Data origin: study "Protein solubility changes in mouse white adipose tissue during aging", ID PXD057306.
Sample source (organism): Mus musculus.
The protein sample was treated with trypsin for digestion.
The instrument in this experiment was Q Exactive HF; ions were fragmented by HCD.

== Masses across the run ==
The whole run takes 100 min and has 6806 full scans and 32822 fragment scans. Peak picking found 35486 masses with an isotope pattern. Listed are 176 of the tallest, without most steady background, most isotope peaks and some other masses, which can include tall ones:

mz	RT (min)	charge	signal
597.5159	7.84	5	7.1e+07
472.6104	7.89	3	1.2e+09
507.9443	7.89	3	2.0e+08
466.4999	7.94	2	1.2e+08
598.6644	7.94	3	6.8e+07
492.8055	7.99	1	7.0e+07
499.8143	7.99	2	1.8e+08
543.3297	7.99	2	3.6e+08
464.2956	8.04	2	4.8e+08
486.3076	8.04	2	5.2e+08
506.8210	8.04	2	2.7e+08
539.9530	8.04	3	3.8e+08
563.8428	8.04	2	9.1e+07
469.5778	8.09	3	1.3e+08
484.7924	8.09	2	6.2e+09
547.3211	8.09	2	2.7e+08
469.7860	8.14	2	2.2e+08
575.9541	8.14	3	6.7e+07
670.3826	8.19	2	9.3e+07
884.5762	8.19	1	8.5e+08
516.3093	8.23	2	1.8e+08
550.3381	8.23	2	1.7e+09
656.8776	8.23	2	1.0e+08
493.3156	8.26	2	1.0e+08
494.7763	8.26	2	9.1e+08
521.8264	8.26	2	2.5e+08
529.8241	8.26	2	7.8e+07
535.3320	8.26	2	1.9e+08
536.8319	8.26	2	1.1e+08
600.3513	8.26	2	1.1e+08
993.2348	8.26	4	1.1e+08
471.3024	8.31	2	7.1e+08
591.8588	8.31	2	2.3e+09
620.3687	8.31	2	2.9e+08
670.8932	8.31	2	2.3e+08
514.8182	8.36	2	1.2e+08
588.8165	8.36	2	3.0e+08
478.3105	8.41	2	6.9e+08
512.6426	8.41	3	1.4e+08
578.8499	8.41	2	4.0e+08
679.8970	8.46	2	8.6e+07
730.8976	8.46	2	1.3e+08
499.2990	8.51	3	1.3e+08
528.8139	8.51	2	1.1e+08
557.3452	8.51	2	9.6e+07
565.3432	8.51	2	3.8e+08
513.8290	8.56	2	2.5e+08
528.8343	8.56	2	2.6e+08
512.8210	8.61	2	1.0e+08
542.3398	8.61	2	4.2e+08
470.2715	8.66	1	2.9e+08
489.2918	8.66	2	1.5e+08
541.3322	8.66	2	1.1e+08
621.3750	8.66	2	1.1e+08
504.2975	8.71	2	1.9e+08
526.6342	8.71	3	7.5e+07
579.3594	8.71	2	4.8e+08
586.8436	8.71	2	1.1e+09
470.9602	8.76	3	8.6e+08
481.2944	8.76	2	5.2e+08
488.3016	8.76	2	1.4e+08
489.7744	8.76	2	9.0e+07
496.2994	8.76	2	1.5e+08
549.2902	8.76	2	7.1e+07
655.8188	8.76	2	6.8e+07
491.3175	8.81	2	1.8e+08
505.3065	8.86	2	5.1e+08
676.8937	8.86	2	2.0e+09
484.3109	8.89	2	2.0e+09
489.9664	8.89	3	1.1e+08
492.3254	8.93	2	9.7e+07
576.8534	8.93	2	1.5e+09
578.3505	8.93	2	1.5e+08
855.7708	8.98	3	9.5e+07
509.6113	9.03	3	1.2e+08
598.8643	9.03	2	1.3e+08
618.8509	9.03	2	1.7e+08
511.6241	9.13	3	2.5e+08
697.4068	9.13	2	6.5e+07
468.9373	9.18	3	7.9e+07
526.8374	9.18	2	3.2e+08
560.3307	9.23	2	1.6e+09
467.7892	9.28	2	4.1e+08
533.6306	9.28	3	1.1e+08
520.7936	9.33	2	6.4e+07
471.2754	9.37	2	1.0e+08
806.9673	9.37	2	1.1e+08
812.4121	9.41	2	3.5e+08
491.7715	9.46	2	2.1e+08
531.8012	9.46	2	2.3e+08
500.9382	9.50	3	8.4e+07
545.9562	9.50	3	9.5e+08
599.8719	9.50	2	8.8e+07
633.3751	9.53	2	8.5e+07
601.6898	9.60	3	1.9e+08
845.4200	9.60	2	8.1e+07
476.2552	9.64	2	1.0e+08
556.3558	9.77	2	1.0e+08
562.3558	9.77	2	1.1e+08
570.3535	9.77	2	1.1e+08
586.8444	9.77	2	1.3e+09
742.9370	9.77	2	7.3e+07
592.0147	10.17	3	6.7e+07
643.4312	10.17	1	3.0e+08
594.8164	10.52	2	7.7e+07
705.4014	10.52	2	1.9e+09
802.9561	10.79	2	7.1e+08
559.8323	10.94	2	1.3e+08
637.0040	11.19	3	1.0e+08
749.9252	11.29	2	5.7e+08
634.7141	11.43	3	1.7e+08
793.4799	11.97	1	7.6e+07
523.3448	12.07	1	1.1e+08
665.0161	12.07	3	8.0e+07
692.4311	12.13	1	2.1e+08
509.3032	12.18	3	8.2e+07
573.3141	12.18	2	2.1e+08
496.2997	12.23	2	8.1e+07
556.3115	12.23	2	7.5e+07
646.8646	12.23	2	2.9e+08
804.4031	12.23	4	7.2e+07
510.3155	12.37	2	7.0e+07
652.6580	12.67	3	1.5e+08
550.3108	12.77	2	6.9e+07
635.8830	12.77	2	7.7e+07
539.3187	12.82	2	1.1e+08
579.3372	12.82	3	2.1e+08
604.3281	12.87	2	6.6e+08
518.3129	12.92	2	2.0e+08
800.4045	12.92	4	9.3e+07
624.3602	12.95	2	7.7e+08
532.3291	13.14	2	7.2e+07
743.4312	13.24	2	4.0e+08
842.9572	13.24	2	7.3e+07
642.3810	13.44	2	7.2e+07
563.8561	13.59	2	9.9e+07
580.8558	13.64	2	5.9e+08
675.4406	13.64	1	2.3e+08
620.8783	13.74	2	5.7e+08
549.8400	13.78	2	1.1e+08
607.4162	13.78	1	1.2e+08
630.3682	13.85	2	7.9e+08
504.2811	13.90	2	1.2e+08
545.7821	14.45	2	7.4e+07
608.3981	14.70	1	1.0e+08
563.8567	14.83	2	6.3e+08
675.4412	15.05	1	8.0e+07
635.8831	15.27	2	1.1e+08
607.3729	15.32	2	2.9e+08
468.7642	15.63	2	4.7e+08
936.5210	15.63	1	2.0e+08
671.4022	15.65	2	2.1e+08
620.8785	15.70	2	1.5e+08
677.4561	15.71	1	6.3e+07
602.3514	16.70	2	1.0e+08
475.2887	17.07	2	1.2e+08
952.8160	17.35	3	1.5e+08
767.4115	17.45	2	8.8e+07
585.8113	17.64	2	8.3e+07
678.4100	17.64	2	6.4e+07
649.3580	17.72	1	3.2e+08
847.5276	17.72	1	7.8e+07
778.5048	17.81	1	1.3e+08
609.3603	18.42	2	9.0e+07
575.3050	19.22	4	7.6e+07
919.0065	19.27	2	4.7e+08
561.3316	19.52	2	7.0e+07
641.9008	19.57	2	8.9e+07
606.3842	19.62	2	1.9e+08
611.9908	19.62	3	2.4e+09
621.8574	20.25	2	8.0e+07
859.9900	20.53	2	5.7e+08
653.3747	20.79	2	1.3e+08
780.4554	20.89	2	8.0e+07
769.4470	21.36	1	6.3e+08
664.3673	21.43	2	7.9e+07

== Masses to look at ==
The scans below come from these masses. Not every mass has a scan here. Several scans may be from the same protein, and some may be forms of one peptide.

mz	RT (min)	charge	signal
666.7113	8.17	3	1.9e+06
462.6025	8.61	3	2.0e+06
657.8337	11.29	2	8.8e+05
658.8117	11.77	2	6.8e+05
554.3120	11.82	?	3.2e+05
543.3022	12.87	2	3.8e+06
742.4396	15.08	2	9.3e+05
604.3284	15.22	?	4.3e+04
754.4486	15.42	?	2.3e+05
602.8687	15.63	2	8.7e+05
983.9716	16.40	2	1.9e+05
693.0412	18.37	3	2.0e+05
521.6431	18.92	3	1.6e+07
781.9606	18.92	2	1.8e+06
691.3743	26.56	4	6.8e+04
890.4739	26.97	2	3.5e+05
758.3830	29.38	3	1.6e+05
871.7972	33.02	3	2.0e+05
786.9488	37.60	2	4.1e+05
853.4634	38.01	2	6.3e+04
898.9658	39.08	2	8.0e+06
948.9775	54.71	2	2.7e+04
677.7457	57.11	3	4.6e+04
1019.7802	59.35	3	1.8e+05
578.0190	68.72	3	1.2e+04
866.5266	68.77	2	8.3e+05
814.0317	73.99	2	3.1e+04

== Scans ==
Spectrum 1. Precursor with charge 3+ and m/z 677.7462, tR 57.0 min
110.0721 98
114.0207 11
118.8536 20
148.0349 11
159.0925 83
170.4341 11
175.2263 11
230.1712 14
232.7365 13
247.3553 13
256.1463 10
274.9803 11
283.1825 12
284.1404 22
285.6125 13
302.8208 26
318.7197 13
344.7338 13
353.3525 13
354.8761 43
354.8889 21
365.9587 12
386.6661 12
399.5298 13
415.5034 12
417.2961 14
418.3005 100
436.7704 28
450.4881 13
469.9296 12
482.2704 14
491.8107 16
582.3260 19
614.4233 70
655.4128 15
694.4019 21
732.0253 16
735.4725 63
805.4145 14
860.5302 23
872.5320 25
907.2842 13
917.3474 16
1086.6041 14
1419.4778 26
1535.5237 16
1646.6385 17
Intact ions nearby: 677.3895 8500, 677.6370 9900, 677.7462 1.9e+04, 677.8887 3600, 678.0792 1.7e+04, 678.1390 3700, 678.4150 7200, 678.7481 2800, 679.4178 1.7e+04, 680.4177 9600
Candidate: [+304.2071]-LPVM[+15.9949]VWIHGGGLK[+304.2071] (90%)
Interpreted peaks: 110.0721 = imm(H); 159.0925 = imm(W); 418.3005 = b1; 436.7704 = y6 2+; 614.4233 = b3; 735.4725 = y5; 860.5302 = b5; 872.5320 = y6

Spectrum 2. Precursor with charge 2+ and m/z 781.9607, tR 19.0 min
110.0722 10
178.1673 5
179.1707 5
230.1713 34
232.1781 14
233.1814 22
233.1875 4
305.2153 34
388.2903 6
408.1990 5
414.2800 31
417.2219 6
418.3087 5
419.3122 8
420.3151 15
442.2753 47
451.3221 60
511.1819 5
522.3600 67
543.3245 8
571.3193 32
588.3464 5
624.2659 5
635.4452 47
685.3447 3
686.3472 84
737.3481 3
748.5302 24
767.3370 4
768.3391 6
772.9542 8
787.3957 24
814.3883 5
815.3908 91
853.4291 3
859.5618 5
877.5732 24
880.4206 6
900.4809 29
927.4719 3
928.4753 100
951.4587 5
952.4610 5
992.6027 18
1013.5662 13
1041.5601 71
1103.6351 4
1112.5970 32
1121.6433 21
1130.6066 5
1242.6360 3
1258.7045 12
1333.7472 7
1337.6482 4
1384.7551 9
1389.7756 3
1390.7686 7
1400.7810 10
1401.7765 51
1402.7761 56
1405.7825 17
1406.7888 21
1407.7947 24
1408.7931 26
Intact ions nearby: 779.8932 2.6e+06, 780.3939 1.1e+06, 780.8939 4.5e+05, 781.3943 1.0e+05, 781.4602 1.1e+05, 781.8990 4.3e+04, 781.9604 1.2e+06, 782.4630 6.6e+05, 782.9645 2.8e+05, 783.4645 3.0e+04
Candidate: [+304.2071]-HEDELLAK[+304.2071] (99%)
Interpreted peaks: 110.0722 = imm(H); 305.2153 = tag ion; 408.1990 = b4 2+; 414.2800 = a1; 442.2753 = b1; 451.3221 = y1; 522.3600 = y2; 543.3245 = a2; 571.3193 = b2; 635.4452 = y3; 686.3472 = b3; 748.5302 = y4; 772.9542 = prec-H2O 2+; 787.3957 = a4; 815.3908 = b4; 859.5618 = y5-H2O; 877.5732 = y5; 900.4809 = a5; 928.4753 = b5; 992.6027 = y6; 1013.5662 = a6; 1041.5601 = b6; 1103.6351 = y7-H2O; 1112.5970 = b7; 1121.6433 = y7

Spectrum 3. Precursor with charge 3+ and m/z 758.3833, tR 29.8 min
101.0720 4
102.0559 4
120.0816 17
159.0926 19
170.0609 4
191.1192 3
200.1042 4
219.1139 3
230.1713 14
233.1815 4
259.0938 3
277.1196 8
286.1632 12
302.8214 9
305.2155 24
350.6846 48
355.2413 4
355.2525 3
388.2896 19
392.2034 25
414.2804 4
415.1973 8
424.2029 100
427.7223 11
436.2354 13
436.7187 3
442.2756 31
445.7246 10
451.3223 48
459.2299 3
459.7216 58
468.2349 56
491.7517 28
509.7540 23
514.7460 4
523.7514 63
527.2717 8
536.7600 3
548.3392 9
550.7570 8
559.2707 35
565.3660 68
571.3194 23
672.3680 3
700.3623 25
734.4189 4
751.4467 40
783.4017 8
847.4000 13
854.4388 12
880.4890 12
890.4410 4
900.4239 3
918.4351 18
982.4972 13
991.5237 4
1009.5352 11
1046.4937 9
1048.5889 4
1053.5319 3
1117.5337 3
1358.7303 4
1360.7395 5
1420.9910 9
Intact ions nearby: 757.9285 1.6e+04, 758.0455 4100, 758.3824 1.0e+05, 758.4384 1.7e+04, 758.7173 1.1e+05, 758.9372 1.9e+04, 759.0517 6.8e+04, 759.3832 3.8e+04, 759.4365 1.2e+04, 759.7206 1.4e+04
Candidate: [+304.2071]-HEEM[+15.9949]AQAFEEWNK[+304.2071] (99%)
Interpreted peaks: 101.0720 = imm(Q); 102.0559 = imm(E); 120.0816 = imm(F); 159.0926 = imm(W); 191.1192 = internal AF-CO; 200.1042 = internal AQ; 219.1139 = internal AF; 259.0938 = internal EE; 277.1196 = internal FE; 286.1632 = b2 2+; 305.2155 = tag ion; 350.6846 = b3 2+; 414.2804 = a1; 415.1973 = b4-H2O 2+; 424.2029 = b4 2+; 442.2756 = b1; 451.3223 = y1; 459.7216 = b5 2+; 514.7460 = b6-H2O 2+; 523.7514 = b6 2+; 548.3392 = y2-NH3; 550.7570 = b7-NH3 2+; 559.2707 = b7 2+; 565.3660 = y2; 571.3194 = b2; 672.3680 = a3; 700.3623 = b3; 734.4189 = y3-NH3; 751.4467 = y3; 783.4017 = b4-CH4SO; 847.4000 = b4; 854.4388 = b5-CH4SO; 880.4890 = y4; 890.4410 = a5; 900.4239 = b5-H2O; 918.4351 = b5; 982.4972 = b6-CH4SO; 991.5237 = y5-H2O; 1009.5352 = y5; 1046.4937 = b6; 1053.5319 = b7-CH4SO; 1117.5337 = b7

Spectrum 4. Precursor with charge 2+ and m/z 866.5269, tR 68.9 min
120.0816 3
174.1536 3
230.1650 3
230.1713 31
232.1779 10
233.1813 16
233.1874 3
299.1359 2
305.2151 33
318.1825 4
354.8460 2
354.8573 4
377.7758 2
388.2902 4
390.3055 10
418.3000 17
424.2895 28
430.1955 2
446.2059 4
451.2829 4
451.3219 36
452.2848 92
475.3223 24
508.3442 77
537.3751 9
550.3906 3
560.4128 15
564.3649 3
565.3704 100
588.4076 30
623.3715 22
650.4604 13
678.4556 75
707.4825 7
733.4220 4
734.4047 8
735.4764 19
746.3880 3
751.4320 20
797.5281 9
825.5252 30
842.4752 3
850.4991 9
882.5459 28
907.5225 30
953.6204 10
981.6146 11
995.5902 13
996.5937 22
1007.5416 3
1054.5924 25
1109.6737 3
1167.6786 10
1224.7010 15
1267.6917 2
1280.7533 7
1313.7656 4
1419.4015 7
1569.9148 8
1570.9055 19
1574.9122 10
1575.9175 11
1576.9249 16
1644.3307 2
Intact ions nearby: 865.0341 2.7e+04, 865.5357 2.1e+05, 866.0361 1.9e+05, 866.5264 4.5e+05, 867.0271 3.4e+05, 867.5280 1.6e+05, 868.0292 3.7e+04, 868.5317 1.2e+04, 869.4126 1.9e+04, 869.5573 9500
Candidate: [+304.2071]-FLLFGVQDGK[+304.2071] (99%)
Interpreted peaks: 120.0816 = imm(F); 305.2151 = tag ion; 318.1825 = internal LFG; 424.2895 = a1; 451.3219 = y1; 452.2848 = b1; 508.3442 = y2; 537.3751 = a2; 565.3704 = b2; 623.3715 = y3; 650.4604 = a3; 678.4556 = b3; 733.4220 = y4-H2O; 734.4047 = y4-NH3; 751.4320 = y4; 797.5281 = a4; 825.5252 = b4; 850.4991 = y5; 882.5459 = b5; 907.5225 = y6; 953.6204 = a6; 981.6146 = b6; 1054.5924 = y7; 1109.6737 = b7; 1167.6786 = y8; 1224.7010 = b8; 1280.7533 = y9

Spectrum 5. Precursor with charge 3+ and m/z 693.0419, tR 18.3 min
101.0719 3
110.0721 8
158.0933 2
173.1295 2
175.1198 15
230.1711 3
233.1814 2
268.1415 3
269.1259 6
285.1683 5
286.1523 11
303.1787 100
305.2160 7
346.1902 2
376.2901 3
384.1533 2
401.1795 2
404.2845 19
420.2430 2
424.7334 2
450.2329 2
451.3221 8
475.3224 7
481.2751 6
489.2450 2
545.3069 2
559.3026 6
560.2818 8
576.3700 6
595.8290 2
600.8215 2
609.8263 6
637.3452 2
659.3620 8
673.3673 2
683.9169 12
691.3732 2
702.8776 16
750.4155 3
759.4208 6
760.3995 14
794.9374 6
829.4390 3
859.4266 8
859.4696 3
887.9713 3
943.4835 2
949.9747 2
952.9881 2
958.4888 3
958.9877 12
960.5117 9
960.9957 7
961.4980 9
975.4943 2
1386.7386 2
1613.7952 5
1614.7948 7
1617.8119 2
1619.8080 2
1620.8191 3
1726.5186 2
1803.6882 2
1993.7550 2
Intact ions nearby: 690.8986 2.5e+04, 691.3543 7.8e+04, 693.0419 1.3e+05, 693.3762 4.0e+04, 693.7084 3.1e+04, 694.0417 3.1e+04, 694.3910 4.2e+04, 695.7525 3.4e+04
Candidate: [+304.2071]-DRDGQLQTVSLAADQR (99%)
Interpreted peaks: 101.0719 = imm(Q); 158.0933 = y1-NH3; 175.1198 = y1; 285.1683 = y2-H2O; 286.1523 = y2-NH3; 303.1787 = y2; 305.2160 = tag ion; 346.1902 = b3 2+; 401.1795 = y3-NH3; 420.2430 = b1; 489.2450 = y4; 559.3026 = b7 2+; 560.2818 = y5; 600.8215 = b8-H2O 2+; 609.8263 = b8 2+; 659.3620 = b9 2+; 673.3673 = y6; 691.3732 = b3; 702.8776 = b10 2+; 750.4155 = b11-H2O 2+; 759.4208 = b11 2+; 760.3995 = y7; 794.9374 = b12 2+; 829.4390 = y15 2+; 859.4266 = b5-NH3; 859.4696 = y8; 887.9713 = b14 2+; 943.4835 = y9-NH3; 960.5117 = y9; 1386.7386 = y13

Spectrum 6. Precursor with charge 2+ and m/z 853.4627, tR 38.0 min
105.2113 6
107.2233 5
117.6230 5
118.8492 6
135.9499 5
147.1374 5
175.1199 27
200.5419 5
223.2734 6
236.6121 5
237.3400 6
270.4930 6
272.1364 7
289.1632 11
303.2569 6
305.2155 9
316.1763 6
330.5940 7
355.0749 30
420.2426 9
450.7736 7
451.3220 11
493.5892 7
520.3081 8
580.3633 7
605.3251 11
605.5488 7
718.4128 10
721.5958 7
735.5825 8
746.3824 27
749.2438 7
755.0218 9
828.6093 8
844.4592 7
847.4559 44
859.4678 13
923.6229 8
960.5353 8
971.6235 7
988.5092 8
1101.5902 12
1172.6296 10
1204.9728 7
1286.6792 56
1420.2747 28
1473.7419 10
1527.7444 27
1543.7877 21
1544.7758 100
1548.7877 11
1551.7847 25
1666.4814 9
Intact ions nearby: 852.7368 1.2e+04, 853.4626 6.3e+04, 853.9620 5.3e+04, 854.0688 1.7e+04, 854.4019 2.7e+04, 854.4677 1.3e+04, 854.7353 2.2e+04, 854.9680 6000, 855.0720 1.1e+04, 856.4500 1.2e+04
Candidate: [+304.2071]-DNALELSQLENR (99%)
Interpreted peaks: 175.1199 = y1; 272.1364 = y2-NH3; 289.1632 = y2; 305.2155 = tag ion; 420.2426 = b1; 605.3251 = b3; 718.4128 = b4; 746.3824 = y6; 844.4592 = prec-H2O 2+; 847.4559 = b5; 859.4678 = y7; 960.5353 = b6; 988.5092 = y8; 1101.5902 = y9; 1172.6296 = y10; 1286.6792 = y11

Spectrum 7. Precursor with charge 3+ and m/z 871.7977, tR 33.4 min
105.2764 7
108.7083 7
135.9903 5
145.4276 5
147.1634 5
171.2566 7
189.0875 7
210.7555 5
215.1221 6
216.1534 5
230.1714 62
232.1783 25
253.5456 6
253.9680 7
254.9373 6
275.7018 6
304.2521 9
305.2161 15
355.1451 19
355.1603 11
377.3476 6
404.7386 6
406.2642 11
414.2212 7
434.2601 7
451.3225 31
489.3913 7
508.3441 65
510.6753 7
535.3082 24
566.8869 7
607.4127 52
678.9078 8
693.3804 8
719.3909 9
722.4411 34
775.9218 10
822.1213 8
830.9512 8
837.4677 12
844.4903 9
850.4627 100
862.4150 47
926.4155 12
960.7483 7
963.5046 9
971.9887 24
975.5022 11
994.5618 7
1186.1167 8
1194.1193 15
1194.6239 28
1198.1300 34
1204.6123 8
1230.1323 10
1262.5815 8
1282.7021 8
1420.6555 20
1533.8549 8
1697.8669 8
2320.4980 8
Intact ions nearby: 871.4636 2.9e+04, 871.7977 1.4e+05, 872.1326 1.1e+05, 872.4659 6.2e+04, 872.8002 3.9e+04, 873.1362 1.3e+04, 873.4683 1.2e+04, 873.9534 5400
Candidate: [+304.2071]-TEM[+15.9949]EDLMSSK[+304.2071]DDVGK[+304.2071] (99%)
Interpreted peaks: 305.2161 = tag ion; 406.2642 = b1; 451.3225 = y1; 508.3441 = y2; 535.3082 = b2; 607.4127 = y3; 678.9078 = y7 2+; 722.4411 = y4; 837.4677 = y5; 844.4903 = y10 2+; 850.4627 = prec-CH4SO 3+; 862.4150 = b5-CH4SO; 926.4155 = b5; 975.5022 = b6-CH4SO

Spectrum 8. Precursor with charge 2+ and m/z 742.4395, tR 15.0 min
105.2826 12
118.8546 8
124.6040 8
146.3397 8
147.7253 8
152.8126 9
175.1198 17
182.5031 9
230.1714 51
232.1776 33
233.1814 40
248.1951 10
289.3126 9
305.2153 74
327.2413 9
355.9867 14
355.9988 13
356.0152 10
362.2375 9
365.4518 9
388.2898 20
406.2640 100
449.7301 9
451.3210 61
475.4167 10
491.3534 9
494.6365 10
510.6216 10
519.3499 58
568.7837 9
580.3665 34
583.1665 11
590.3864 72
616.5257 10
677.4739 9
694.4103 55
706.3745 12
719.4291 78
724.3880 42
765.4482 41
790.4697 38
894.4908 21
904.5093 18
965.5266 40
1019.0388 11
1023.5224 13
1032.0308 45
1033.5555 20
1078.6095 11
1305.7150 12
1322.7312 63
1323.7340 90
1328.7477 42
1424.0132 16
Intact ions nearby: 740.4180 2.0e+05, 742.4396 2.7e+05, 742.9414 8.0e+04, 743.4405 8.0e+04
Candidate: [+304.2071]-TIAEANEK[+304.2071] (99%)
Interpreted peaks: 305.2153 = tag ion; 406.2640 = b1; 451.3210 = y1; 491.3534 = a2; 519.3499 = b2; 580.3665 = y2; 590.3864 = b3; 694.4103 = y3; 719.4291 = b4; 765.4482 = y4; 790.4697 = b5; 894.4908 = y5; 904.5093 = b6; 965.5266 = y6; 1033.5555 = b7; 1078.6095 = y7

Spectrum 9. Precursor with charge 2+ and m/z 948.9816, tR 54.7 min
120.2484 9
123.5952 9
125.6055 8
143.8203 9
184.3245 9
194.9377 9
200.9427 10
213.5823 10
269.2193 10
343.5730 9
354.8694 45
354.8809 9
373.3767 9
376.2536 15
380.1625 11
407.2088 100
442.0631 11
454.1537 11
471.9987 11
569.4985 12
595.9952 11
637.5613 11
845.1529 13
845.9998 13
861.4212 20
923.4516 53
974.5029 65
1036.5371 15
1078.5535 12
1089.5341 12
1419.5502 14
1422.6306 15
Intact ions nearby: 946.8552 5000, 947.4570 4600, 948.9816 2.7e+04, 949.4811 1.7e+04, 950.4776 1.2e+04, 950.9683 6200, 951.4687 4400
Candidate: [+304.2071]-AVSMDDIPIEDTRM (90%)
Interpreted peaks: 376.2536 = b1; 407.2088 = y3; 861.4212 = y7; 923.4516 = b6; 974.5029 = y8; 1036.5371 = b7; 1089.5341 = y9; 1422.6306 = y12

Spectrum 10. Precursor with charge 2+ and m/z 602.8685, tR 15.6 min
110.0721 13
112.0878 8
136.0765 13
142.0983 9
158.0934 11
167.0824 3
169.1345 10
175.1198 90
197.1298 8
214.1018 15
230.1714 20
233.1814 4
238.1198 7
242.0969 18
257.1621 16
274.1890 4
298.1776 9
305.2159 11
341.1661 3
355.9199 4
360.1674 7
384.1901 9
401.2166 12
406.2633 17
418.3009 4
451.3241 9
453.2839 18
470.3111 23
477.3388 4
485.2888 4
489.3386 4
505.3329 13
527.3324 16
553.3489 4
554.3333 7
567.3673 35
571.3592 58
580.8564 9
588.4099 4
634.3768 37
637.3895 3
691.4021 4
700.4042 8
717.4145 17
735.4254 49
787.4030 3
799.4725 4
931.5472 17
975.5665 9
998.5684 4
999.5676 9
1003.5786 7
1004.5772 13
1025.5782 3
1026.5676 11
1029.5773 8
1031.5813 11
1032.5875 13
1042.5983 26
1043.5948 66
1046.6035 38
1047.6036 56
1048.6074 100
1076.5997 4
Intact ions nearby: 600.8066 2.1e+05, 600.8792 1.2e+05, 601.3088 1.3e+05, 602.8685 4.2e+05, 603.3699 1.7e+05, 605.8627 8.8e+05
Candidate: [+304.2071]-TVETPVVR (99%)
Interpreted peaks: 112.0878 = imm(R-NH3); 158.0934 = y1-NH3; 175.1198 = y1; 257.1621 = y2-NH3; 274.1890 = y2; 298.1776 = internal TPV; 305.2159 = tag ion; 406.2633 = b1; 453.2839 = y4-NH3; 470.3111 = y4; 477.3388 = a2; 505.3329 = b2; 553.3489 = y5-H2O; 554.3333 = y5-NH3; 571.3592 = y5; 634.3768 = b3; 700.4042 = y6; 717.4145 = b4-H2O; 735.4254 = b4; 799.4725 = y7; 931.5472 = b6

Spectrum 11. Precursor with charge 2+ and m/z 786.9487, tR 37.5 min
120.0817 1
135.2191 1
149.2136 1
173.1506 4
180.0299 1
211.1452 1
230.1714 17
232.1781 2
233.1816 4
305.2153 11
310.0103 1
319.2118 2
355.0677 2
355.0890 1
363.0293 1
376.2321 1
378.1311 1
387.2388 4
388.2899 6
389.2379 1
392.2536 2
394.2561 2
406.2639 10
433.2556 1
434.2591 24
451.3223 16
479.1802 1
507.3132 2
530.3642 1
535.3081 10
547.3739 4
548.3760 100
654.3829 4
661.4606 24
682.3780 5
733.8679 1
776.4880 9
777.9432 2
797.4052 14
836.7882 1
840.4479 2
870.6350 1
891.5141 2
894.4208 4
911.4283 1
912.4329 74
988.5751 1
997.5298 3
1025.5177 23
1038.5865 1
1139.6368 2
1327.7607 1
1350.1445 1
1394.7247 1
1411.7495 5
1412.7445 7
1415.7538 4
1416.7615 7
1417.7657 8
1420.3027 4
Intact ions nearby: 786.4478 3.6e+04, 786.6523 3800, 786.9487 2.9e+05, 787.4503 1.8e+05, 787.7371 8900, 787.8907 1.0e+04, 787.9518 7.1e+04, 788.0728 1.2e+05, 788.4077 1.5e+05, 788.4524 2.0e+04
Candidate: [+304.2071]-ETFDDLPK[+304.2071] (99%)
Interpreted peaks: 120.0817 = imm(F); 211.1452 = internal LP; 305.2153 = tag ion; 378.1311 = internal FDD; 406.2639 = a1; 434.2591 = b1; 451.3223 = y1; 479.1802 = internal TFDD; 507.3132 = a2; 530.3642 = y2-H2O; 535.3081 = b2; 548.3760 = y2; 654.3829 = a3; 661.4606 = y3; 682.3780 = b3; 776.4880 = y4; 777.9432 = prec-H2O 2+; 797.4052 = b4; 891.5141 = y5; 894.4208 = b5-H2O; 912.4329 = b5; 1025.5177 = b6; 1038.5865 = y6; 1139.6368 = y7

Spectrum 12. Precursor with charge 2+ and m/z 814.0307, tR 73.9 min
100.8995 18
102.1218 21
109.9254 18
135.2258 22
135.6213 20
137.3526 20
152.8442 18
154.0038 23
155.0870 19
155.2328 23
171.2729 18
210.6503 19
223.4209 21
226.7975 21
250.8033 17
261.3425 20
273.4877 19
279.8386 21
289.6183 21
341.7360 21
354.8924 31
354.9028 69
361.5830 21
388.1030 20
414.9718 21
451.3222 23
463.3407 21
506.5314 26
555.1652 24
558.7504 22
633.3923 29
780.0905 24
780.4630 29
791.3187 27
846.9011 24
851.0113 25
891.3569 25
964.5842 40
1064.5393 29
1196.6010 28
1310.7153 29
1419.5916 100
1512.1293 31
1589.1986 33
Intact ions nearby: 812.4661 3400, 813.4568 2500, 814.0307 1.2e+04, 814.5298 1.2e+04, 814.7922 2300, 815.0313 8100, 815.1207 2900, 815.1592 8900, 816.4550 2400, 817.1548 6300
Candidate: [+304.2071]-SGLAFLAVIK[+304.2071] (90%)
Interpreted peaks: 451.3222 = y1; 633.3923 = b4; 780.4630 = b5; 964.5842 = b7

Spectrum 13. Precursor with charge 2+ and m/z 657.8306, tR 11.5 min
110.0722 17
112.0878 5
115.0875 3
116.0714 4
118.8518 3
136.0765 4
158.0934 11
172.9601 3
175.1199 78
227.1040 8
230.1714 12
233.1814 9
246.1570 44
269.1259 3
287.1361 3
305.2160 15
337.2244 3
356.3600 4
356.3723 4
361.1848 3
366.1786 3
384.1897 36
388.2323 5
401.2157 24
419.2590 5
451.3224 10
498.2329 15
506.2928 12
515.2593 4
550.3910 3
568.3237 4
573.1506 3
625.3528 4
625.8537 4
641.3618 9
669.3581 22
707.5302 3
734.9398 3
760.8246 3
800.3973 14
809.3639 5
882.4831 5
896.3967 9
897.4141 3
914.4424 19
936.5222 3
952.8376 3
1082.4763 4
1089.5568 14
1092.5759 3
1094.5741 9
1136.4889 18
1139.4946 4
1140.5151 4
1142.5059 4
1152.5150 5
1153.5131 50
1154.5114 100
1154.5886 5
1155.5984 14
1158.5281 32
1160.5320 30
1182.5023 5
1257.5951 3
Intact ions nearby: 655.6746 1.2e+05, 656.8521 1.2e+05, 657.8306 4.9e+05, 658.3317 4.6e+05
Candidate: [+304.2071]-NSYMNPER (99%)
Interpreted peaks: 112.0878 = imm(R-NH3); 136.0765 = imm(Y); 158.0934 = y1-NH3; 175.1199 = y1; 287.1361 = y2-NH3; 305.2160 = tag ion; 384.1897 = y3-NH3; 401.2157 = y3; 419.2590 = b1; 498.2329 = y4-NH3; 506.2928 = b2; 515.2593 = y4; 641.3618 = a3; 669.3581 = b3; 800.3973 = b4; 809.3639 = y6; 896.3967 = y7; 897.4141 = b5-NH3; 914.4424 = b5

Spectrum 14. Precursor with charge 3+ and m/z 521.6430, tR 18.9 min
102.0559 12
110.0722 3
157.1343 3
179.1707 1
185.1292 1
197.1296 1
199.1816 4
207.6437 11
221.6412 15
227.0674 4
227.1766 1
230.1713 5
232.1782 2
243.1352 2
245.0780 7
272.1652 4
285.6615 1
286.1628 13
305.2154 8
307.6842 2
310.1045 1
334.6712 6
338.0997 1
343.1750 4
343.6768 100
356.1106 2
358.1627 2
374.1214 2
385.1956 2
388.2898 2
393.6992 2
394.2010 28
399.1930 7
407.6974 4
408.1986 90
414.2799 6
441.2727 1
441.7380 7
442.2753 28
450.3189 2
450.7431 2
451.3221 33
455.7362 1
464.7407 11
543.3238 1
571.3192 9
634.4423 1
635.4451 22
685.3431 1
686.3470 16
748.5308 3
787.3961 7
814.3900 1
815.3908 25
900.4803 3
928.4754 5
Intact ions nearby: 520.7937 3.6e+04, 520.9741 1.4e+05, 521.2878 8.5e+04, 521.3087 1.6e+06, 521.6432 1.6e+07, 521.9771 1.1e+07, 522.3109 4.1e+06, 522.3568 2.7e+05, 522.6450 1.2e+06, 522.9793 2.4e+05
The same neutral mass as scan 2, in a different charge state and at about the same time. Shared peaks include that scan's b2, b3, b4, b4 2+, b5, y1, y3 and y4.
Candidate: [+304.2071]-HEDELLAK[+304.2071] (99%)
Interpreted peaks: 102.0559 = imm(E); 110.0722 = imm(H); 157.1343 = internal LA-CO; 185.1292 = internal LA; 199.1816 = internal LL-CO; 221.6412 = b1 2+; 227.0674 = internal ED-H2O; 227.1766 = internal LL; 243.1352 = internal EL; 245.0780 = internal ED; 286.1628 = b2 2+; 305.2154 = tag ion; 334.6712 = b3-H2O 2+; 343.6768 = b3 2+; 356.1106 = internal EDE-H2O; 358.1627 = internal DEL; 374.1214 = internal EDE; 399.1930 = b4-H2O 2+; 408.1986 = b4 2+; 414.2799 = a1; 442.2753 = b1; 451.3221 = y1; 455.7362 = b5-H2O 2+; 464.7407 = b5 2+; 543.3238 = a2; 571.3192 = b2; 635.4451 = y3; 686.3470 = b3; 748.5308 = y4; 787.3961 = a4; 815.3908 = b4; 900.4803 = a5; 928.4754 = b5

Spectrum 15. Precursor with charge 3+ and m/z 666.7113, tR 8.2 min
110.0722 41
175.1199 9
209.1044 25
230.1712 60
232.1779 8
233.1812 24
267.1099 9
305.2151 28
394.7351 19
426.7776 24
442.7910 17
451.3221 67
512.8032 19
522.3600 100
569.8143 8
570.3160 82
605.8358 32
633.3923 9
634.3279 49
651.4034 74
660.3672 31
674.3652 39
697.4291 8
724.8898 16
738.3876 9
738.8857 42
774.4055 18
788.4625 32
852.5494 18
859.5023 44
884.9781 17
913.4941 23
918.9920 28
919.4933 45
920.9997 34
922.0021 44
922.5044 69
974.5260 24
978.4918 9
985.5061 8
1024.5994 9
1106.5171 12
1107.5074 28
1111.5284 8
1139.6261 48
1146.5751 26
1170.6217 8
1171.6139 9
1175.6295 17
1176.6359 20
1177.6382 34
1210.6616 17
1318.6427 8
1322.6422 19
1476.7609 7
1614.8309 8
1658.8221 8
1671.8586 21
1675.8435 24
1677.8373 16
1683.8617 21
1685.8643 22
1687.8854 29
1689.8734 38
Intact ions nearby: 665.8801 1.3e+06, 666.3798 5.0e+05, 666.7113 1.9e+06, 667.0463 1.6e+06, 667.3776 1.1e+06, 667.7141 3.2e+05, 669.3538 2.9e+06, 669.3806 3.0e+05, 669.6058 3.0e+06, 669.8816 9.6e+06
Candidate: [+304.2071]-K[+304.2071]DGDDAHEAK[+304.2071] (99%)
Interpreted peaks: 110.0722 = imm(H); 209.1044 = internal AH; 267.1099 = internal HE; 305.2151 = tag ion; 394.7351 = y4 2+; 426.7776 = b2 2+; 451.3221 = y1; 512.8032 = b4 2+; 522.3600 = y2; 570.3160 = b5 2+; 605.8358 = b6 2+; 633.3923 = y3-H2O; 651.4034 = y3; 674.3652 = b7 2+; 738.8857 = b8 2+; 774.4055 = b9 2+; 788.4625 = y4; 852.5494 = b2; 859.5023 = y5; 974.5260 = y6; 1024.5994 = b4; 1139.6261 = b5; 1146.5751 = y8; 1210.6616 = b6; 1476.7609 = b8

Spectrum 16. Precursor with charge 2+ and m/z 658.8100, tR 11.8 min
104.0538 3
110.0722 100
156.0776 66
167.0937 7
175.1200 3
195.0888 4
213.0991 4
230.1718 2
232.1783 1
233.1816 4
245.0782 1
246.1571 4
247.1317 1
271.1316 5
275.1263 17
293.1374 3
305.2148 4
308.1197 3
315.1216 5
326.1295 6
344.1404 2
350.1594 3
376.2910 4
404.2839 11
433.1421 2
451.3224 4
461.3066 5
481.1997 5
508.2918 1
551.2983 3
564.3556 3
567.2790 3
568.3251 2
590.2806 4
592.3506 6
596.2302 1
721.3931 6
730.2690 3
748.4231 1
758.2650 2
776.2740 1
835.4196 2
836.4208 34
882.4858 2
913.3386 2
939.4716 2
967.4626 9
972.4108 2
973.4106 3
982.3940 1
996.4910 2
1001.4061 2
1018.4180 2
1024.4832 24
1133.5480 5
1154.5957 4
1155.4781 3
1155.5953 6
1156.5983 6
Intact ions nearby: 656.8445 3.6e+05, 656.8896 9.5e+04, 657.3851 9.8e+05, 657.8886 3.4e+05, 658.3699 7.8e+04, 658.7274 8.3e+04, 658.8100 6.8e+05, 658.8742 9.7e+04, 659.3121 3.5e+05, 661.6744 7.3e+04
Candidate: [+304.2071]-VGMEDMGHH (99%)
Interpreted peaks: 104.0538 = imm(M); 110.0722 = imm(H); 156.0776 = y1; 167.0937 = internal GH-CO; 195.0888 = internal GH; 245.0782 = internal ED; 275.1263 = y2-H2O; 293.1374 = y2; 305.2148 = tag ion; 326.1295 = internal MGH; 350.1594 = y3; 376.2910 = a1; 404.2839 = b1; 433.1421 = internal GMED; 461.3066 = b2; 481.1997 = y4; 564.3556 = a3; 592.3506 = b3; 596.2302 = y5; 721.3931 = b4; 836.4208 = b5; 913.3386 = y8; 939.4716 = a6; 967.4626 = b6; 996.4910 = a7; 1024.4832 = b7

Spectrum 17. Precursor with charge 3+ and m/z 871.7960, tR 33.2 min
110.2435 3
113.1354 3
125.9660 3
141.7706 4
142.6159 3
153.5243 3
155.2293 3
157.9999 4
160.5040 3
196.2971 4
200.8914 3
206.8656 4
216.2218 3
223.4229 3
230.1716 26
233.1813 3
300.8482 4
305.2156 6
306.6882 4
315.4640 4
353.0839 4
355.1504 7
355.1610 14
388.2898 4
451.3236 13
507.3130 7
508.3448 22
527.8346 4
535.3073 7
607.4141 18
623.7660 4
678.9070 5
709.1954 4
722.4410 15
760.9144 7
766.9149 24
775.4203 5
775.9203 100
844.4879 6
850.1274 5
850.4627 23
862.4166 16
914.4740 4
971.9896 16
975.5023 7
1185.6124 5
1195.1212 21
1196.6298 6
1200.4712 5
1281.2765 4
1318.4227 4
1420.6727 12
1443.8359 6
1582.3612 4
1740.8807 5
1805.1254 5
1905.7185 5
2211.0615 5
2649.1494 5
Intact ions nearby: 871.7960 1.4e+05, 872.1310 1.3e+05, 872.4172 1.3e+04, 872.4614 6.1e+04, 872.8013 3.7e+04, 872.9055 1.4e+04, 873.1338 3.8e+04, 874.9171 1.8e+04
Same precursor as scan 7 and at about the same time. Recurring here: that scan's b2, y1, y2, y3, y4, y7 2+ and y10 2+.
Candidate: [+304.2071]-TEM[+15.9949]EDLMSSK[+304.2071]DDVGK[+304.2071] (95%)
Interpreted peaks: 305.2156 = tag ion; 451.3236 = y1; 507.3130 = a2; 508.3448 = y2; 535.3073 = b2; 607.4141 = y3; 678.9070 = y7 2+; 722.4410 = y4; 844.4879 = y10 2+; 850.4627 = prec-CH4SO 3+; 862.4166 = b5-CH4SO; 975.5023 = b6-CH4SO; 1443.8359 = y8

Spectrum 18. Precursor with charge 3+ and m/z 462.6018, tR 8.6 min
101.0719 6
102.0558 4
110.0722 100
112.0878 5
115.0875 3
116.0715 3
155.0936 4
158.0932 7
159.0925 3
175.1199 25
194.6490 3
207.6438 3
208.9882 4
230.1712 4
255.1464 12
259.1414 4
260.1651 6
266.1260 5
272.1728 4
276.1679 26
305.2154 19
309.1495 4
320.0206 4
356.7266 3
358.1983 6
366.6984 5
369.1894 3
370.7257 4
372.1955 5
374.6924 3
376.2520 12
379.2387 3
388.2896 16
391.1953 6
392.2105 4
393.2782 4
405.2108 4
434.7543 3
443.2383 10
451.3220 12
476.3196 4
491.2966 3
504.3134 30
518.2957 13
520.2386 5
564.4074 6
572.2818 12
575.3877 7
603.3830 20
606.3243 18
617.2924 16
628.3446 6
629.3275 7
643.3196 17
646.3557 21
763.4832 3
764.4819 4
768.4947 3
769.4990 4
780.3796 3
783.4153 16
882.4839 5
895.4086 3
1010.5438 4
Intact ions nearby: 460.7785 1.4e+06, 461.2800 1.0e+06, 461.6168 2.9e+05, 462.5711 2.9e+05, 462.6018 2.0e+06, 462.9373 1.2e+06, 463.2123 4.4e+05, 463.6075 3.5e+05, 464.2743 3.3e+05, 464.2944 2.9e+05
Candidate: [+304.2071]-AQVHQLETR (99%)
Interpreted peaks: 101.0719 = imm(Q); 102.0558 = imm(E); 110.0722 = imm(H); 112.0878 = imm(R-NH3); 158.0932 = y1-NH3; 175.1199 = y1; 259.1414 = y2-NH3; 266.1260 = internal HQ; 276.1679 = y2; 305.2154 = tag ion; 370.7257 = b4 2+; 376.2520 = b1; 392.2105 = y6 2+; 405.2108 = y3; 434.7543 = b5 2+; 476.3196 = a2; 491.2966 = b6 2+; 504.3134 = b2; 518.2957 = y4; 575.3877 = a3; 603.3830 = b3; 628.3446 = y5-H2O; 629.3275 = y5-NH3; 646.3557 = y5; 783.4153 = y6; 882.4839 = y7; 1010.5438 = y8

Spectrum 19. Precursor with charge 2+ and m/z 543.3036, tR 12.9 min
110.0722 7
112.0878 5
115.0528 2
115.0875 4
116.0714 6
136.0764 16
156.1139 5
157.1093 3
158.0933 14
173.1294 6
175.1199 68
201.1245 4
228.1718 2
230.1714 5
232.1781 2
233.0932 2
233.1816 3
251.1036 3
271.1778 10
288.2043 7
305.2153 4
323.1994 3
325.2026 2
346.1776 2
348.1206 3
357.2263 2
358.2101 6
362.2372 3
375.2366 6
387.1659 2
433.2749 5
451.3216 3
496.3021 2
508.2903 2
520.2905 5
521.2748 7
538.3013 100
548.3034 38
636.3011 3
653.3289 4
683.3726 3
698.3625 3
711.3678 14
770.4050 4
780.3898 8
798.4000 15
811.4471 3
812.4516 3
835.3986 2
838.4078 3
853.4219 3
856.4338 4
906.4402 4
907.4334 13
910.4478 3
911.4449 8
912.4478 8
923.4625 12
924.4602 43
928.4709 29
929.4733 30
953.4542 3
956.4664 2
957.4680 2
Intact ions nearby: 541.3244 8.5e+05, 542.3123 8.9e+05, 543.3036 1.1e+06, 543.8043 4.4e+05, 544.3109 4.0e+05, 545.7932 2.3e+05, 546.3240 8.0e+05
Candidate: [+304.2071]-GADYSLR (99%)
Interpreted peaks: 112.0878 = imm(R-NH3); 136.0764 = imm(Y); 157.1093 = y1-H2O; 158.0933 = y1-NH3; 173.1294 = internal SL-CO; 175.1199 = y1; 201.1245 = internal SL; 233.0932 = internal YS-H2O; 251.1036 = internal YS; 271.1778 = y2-NH3; 288.2043 = y2; 305.2153 = tag ion; 357.2263 = y3-H2O; 358.2101 = y3-NH3; 362.2372 = b1; 375.2366 = y3; 433.2749 = b2; 520.2905 = y4-H2O; 521.2748 = y4-NH3; 538.3013 = y4; 548.3034 = b3; 636.3011 = y5-NH3; 653.3289 = y5; 683.3726 = a4; 711.3678 = b4; 770.4050 = a5; 780.3898 = b5-H2O; 798.4000 = b5

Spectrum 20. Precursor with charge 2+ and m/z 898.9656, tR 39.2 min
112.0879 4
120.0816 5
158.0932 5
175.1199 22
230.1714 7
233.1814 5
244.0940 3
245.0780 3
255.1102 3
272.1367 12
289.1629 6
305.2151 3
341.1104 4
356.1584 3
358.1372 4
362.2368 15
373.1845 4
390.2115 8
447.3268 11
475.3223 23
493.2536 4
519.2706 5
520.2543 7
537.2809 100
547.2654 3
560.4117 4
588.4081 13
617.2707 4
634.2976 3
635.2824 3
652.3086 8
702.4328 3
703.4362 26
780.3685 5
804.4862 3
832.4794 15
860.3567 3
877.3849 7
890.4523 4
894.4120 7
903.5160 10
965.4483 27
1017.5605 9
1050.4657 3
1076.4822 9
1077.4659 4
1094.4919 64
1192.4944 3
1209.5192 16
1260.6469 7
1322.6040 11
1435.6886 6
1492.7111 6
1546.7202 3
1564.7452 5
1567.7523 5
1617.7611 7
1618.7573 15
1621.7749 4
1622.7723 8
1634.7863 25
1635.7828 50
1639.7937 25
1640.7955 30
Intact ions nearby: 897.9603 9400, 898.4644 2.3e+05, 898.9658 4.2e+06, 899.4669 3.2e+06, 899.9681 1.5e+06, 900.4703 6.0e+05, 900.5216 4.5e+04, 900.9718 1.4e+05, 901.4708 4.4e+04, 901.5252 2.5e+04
Candidate: [+304.2071]-GLIDEANQDFTNR (99%)
Interpreted peaks: 112.0879 = imm(R-NH3); 120.0816 = imm(F); 158.0932 = y1-NH3; 175.1199 = y1; 244.0940 = internal QD; 245.0780 = internal DE; 272.1367 = y2-NH3; 289.1629 = y2; 305.2151 = tag ion; 358.1372 = internal NQD; 362.2368 = b1; 373.1845 = y3-NH3; 390.2115 = y3; 447.3268 = a2; 475.3223 = b2; 519.2706 = y4-H2O; 520.2543 = y4-NH3; 537.2809 = y4; 560.4117 = a3; 588.4081 = b3; 634.2976 = y5-H2O; 635.2824 = y5-NH3; 652.3086 = y5; 703.4362 = b4; 780.3685 = y6; 804.4862 = a5; 832.4794 = b5; 877.3849 = y7-NH3; 890.4523 = prec-NH3 2+; 894.4120 = y7; 903.5160 = b6; 965.4483 = y8; 1017.5605 = b7; 1076.4822 = y9-H2O; 1077.4659 = y9-NH3; 1094.4919 = y9; 1192.4944 = y10-NH3; 1209.5192 = y10; 1260.6469 = b9; 1322.6040 = y11; 1435.6886 = y12

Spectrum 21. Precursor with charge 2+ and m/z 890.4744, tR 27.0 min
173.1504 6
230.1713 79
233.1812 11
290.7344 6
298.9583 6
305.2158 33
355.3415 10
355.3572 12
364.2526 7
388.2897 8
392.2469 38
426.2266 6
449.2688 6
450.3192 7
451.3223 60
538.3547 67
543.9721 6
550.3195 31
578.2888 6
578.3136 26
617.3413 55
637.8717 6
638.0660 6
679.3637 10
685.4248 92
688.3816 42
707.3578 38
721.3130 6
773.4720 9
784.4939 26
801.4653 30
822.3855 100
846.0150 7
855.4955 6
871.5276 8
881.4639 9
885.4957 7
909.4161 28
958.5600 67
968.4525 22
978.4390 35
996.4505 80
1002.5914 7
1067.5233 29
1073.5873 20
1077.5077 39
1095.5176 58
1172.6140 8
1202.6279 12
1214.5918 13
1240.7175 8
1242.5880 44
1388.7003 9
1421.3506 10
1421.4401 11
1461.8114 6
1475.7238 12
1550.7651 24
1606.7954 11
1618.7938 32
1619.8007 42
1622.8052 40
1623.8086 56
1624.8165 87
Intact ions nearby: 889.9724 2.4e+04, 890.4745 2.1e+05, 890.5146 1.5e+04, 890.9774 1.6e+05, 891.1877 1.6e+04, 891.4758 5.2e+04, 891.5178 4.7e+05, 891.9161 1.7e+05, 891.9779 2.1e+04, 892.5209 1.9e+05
Candidate: [+304.2071]-SGEEDSSVFSK[+304.2071] (99%)
Interpreted peaks: 305.2158 = tag ion; 364.2526 = a1; 392.2469 = b1; 449.2688 = b2; 451.3223 = y1; 538.3547 = y2; 550.3195 = a3; 578.3136 = b3; 679.3637 = a4; 685.4248 = y3; 707.3578 = b4; 784.4939 = y4; 822.3855 = b5; 871.5276 = y5; 881.4639 = prec-H2O 2+; 909.4161 = b6; 958.5600 = y6; 968.4525 = a7; 978.4390 = b7-H2O; 996.4505 = b7; 1067.5233 = a8; 1073.5873 = y7; 1077.5077 = b8-H2O; 1095.5176 = b8; 1202.6279 = y8; 1214.5918 = a9; 1242.5880 = b9; 1388.7003 = y10

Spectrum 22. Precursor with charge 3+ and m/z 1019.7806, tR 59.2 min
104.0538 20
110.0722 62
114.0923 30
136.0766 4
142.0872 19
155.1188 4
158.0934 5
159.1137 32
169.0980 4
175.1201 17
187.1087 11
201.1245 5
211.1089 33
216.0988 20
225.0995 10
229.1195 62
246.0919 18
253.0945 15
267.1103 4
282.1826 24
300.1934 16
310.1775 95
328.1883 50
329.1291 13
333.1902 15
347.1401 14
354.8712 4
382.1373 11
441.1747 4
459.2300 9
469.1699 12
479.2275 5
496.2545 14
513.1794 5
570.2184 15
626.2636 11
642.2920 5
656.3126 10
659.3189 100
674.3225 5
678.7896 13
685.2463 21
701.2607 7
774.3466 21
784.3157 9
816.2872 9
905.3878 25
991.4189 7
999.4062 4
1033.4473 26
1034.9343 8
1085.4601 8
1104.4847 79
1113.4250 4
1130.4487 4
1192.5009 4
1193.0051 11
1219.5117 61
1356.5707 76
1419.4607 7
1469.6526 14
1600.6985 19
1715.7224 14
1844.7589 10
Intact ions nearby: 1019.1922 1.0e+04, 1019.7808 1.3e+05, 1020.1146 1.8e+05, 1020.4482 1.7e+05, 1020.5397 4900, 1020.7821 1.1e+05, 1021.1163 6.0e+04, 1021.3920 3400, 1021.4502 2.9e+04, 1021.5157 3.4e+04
Candidate: [+42.0106]-VSVMNTVDTSHEDMIHDAQMDYYGTR (99%)
Interpreted peaks: 104.0538 = imm(M); 110.0722 = imm(H); 114.0923 = a1; 136.0766 = imm(Y); 142.0872 = b1; 158.0934 = y1-NH3; 159.1137 = internal SV-CO; 169.0980 = internal SV-H2O; 175.1201 = y1; 187.1087 = internal SV; 201.1245 = a2; 211.1089 = b2-H2O; 216.0988 = internal NT; 225.0995 = internal SH; 229.1195 = b2; 246.0919 = internal MN; 253.0945 = internal HD; 267.1103 = internal HE; 300.1934 = a3; 310.1775 = b3-H2O; 328.1883 = b3; 329.1291 = internal MNT-H2O; 333.1902 = y3; 347.1401 = internal MNT; 382.1373 = internal HED; 441.1747 = internal DTSH; 459.2300 = b4; 469.1699 = internal SHED; 479.2275 = y4-NH3; 496.2545 = y4; 513.1794 = internal HEDM; 642.2920 = y5-NH3; 656.3126 = b6-H2O; 659.3189 = y5; 674.3225 = b6; 678.7896 = y11 2+; 774.3466 = y6; 905.3878 = y7; 991.4189 = y16 2+; 1033.4473 = y8; 1034.9343 = y17 2+; 1085.4601 = y18 2+; 1104.4847 = y9; 1192.5009 = y20 2+; 1193.0051 = y20 2+ 13C; 1219.5117 = y10; 1356.5707 = y11; 1469.6526 = y12; 1600.6985 = y13; 1715.7224 = y14; 1844.7589 = y15

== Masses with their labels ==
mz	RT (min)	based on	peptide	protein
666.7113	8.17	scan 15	[+304.2071]-K[+304.2071]DGDDAHEAK[+304.2071]	Itga6
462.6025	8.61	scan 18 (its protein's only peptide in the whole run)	[+304.2071]-AQVHQLETR	Fgl1 (rests on one peptide)
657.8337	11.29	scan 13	[+304.2071]-NSYMNPER	Mme
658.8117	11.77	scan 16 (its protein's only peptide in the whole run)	[+304.2071]-VGMEDMGHH	Tinagl1 (rests on one peptide)
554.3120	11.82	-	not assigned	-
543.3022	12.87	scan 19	[+304.2071]-GADYSLR	Fga
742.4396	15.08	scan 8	[+304.2071]-TIAEANEK[+304.2071]	Lamc1
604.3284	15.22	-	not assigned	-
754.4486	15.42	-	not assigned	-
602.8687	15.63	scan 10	[+304.2071]-TVETPVVR	Armt1
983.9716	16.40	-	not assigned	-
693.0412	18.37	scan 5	[+304.2071]-DRDGQLQTVSLAADQR	Tnxb
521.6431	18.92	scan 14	[+304.2071]-HEDELLAK[+304.2071]	Myh9
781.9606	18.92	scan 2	[+304.2071]-HEDELLAK[+304.2071]	Myh9
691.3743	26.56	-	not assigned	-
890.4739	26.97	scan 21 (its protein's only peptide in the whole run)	[+304.2071]-SGEEDSSVFSK[+304.2071]	Pde3b (rests on one peptide)
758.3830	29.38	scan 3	[+304.2071]-HEEM[+15.9949]AQAFEEWNK[+304.2071]	Pgd
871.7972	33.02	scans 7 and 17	[+304.2071]-TEM[+15.9949]EDLMSSK[+304.2071]DDVGK[+304.2071]	Myh9
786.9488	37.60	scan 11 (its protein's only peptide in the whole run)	[+304.2071]-ETFDDLPK[+304.2071]	Rab12 (rests on one peptide)
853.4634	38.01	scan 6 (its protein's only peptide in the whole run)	[+304.2071]-DNALELSQLENR	Angptl2 (rests on one peptide)
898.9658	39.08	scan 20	[+304.2071]-GLIDEANQDFTNR	Fga
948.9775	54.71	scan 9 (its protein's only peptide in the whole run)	[+304.2071]-AVSMDDIPIEDTRM	Rcsd1 (rests on one peptide)
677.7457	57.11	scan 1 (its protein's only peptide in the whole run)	[+304.2071]-LPVM[+15.9949]VWIHGGGLK[+304.2071]	Ces1f (rests on one peptide)
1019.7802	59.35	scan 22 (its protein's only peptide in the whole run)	[+42.0106]-VSVMNTVDTSHEDMIHDAQMDYYGTR	Sec13 (rests on one peptide)
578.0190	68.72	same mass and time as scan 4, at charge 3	[+304.2071]-FLLFGVQDGK[+304.2071]	Tnxb
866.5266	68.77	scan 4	[+304.2071]-FLLFGVQDGK[+304.2071]	Tnxb
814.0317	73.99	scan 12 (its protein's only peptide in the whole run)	[+304.2071]-SGLAFLAVIK[+304.2071]	Clmn (rests on one peptide)

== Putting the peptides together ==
- Scans 2, 7, 14 and 17: 2 peptides of Myosin-9 (Myh9, Q8VDD5). These scans cover residues 843-850 and 1504-1518 of its 1960 residues.
- Scans 4 and 5: 2 peptides of Tenascin XB (Tnxb, A0A5F8MPH8). These scans cover residues 1966-1975 and 3601-3616 of its 4356 residues.
- Scans 19 and 20: 2 peptides of Fibrinogen alpha chain (Fga, E9PV24). These scans cover residues 73-85 and 771-777 of its 789 residues.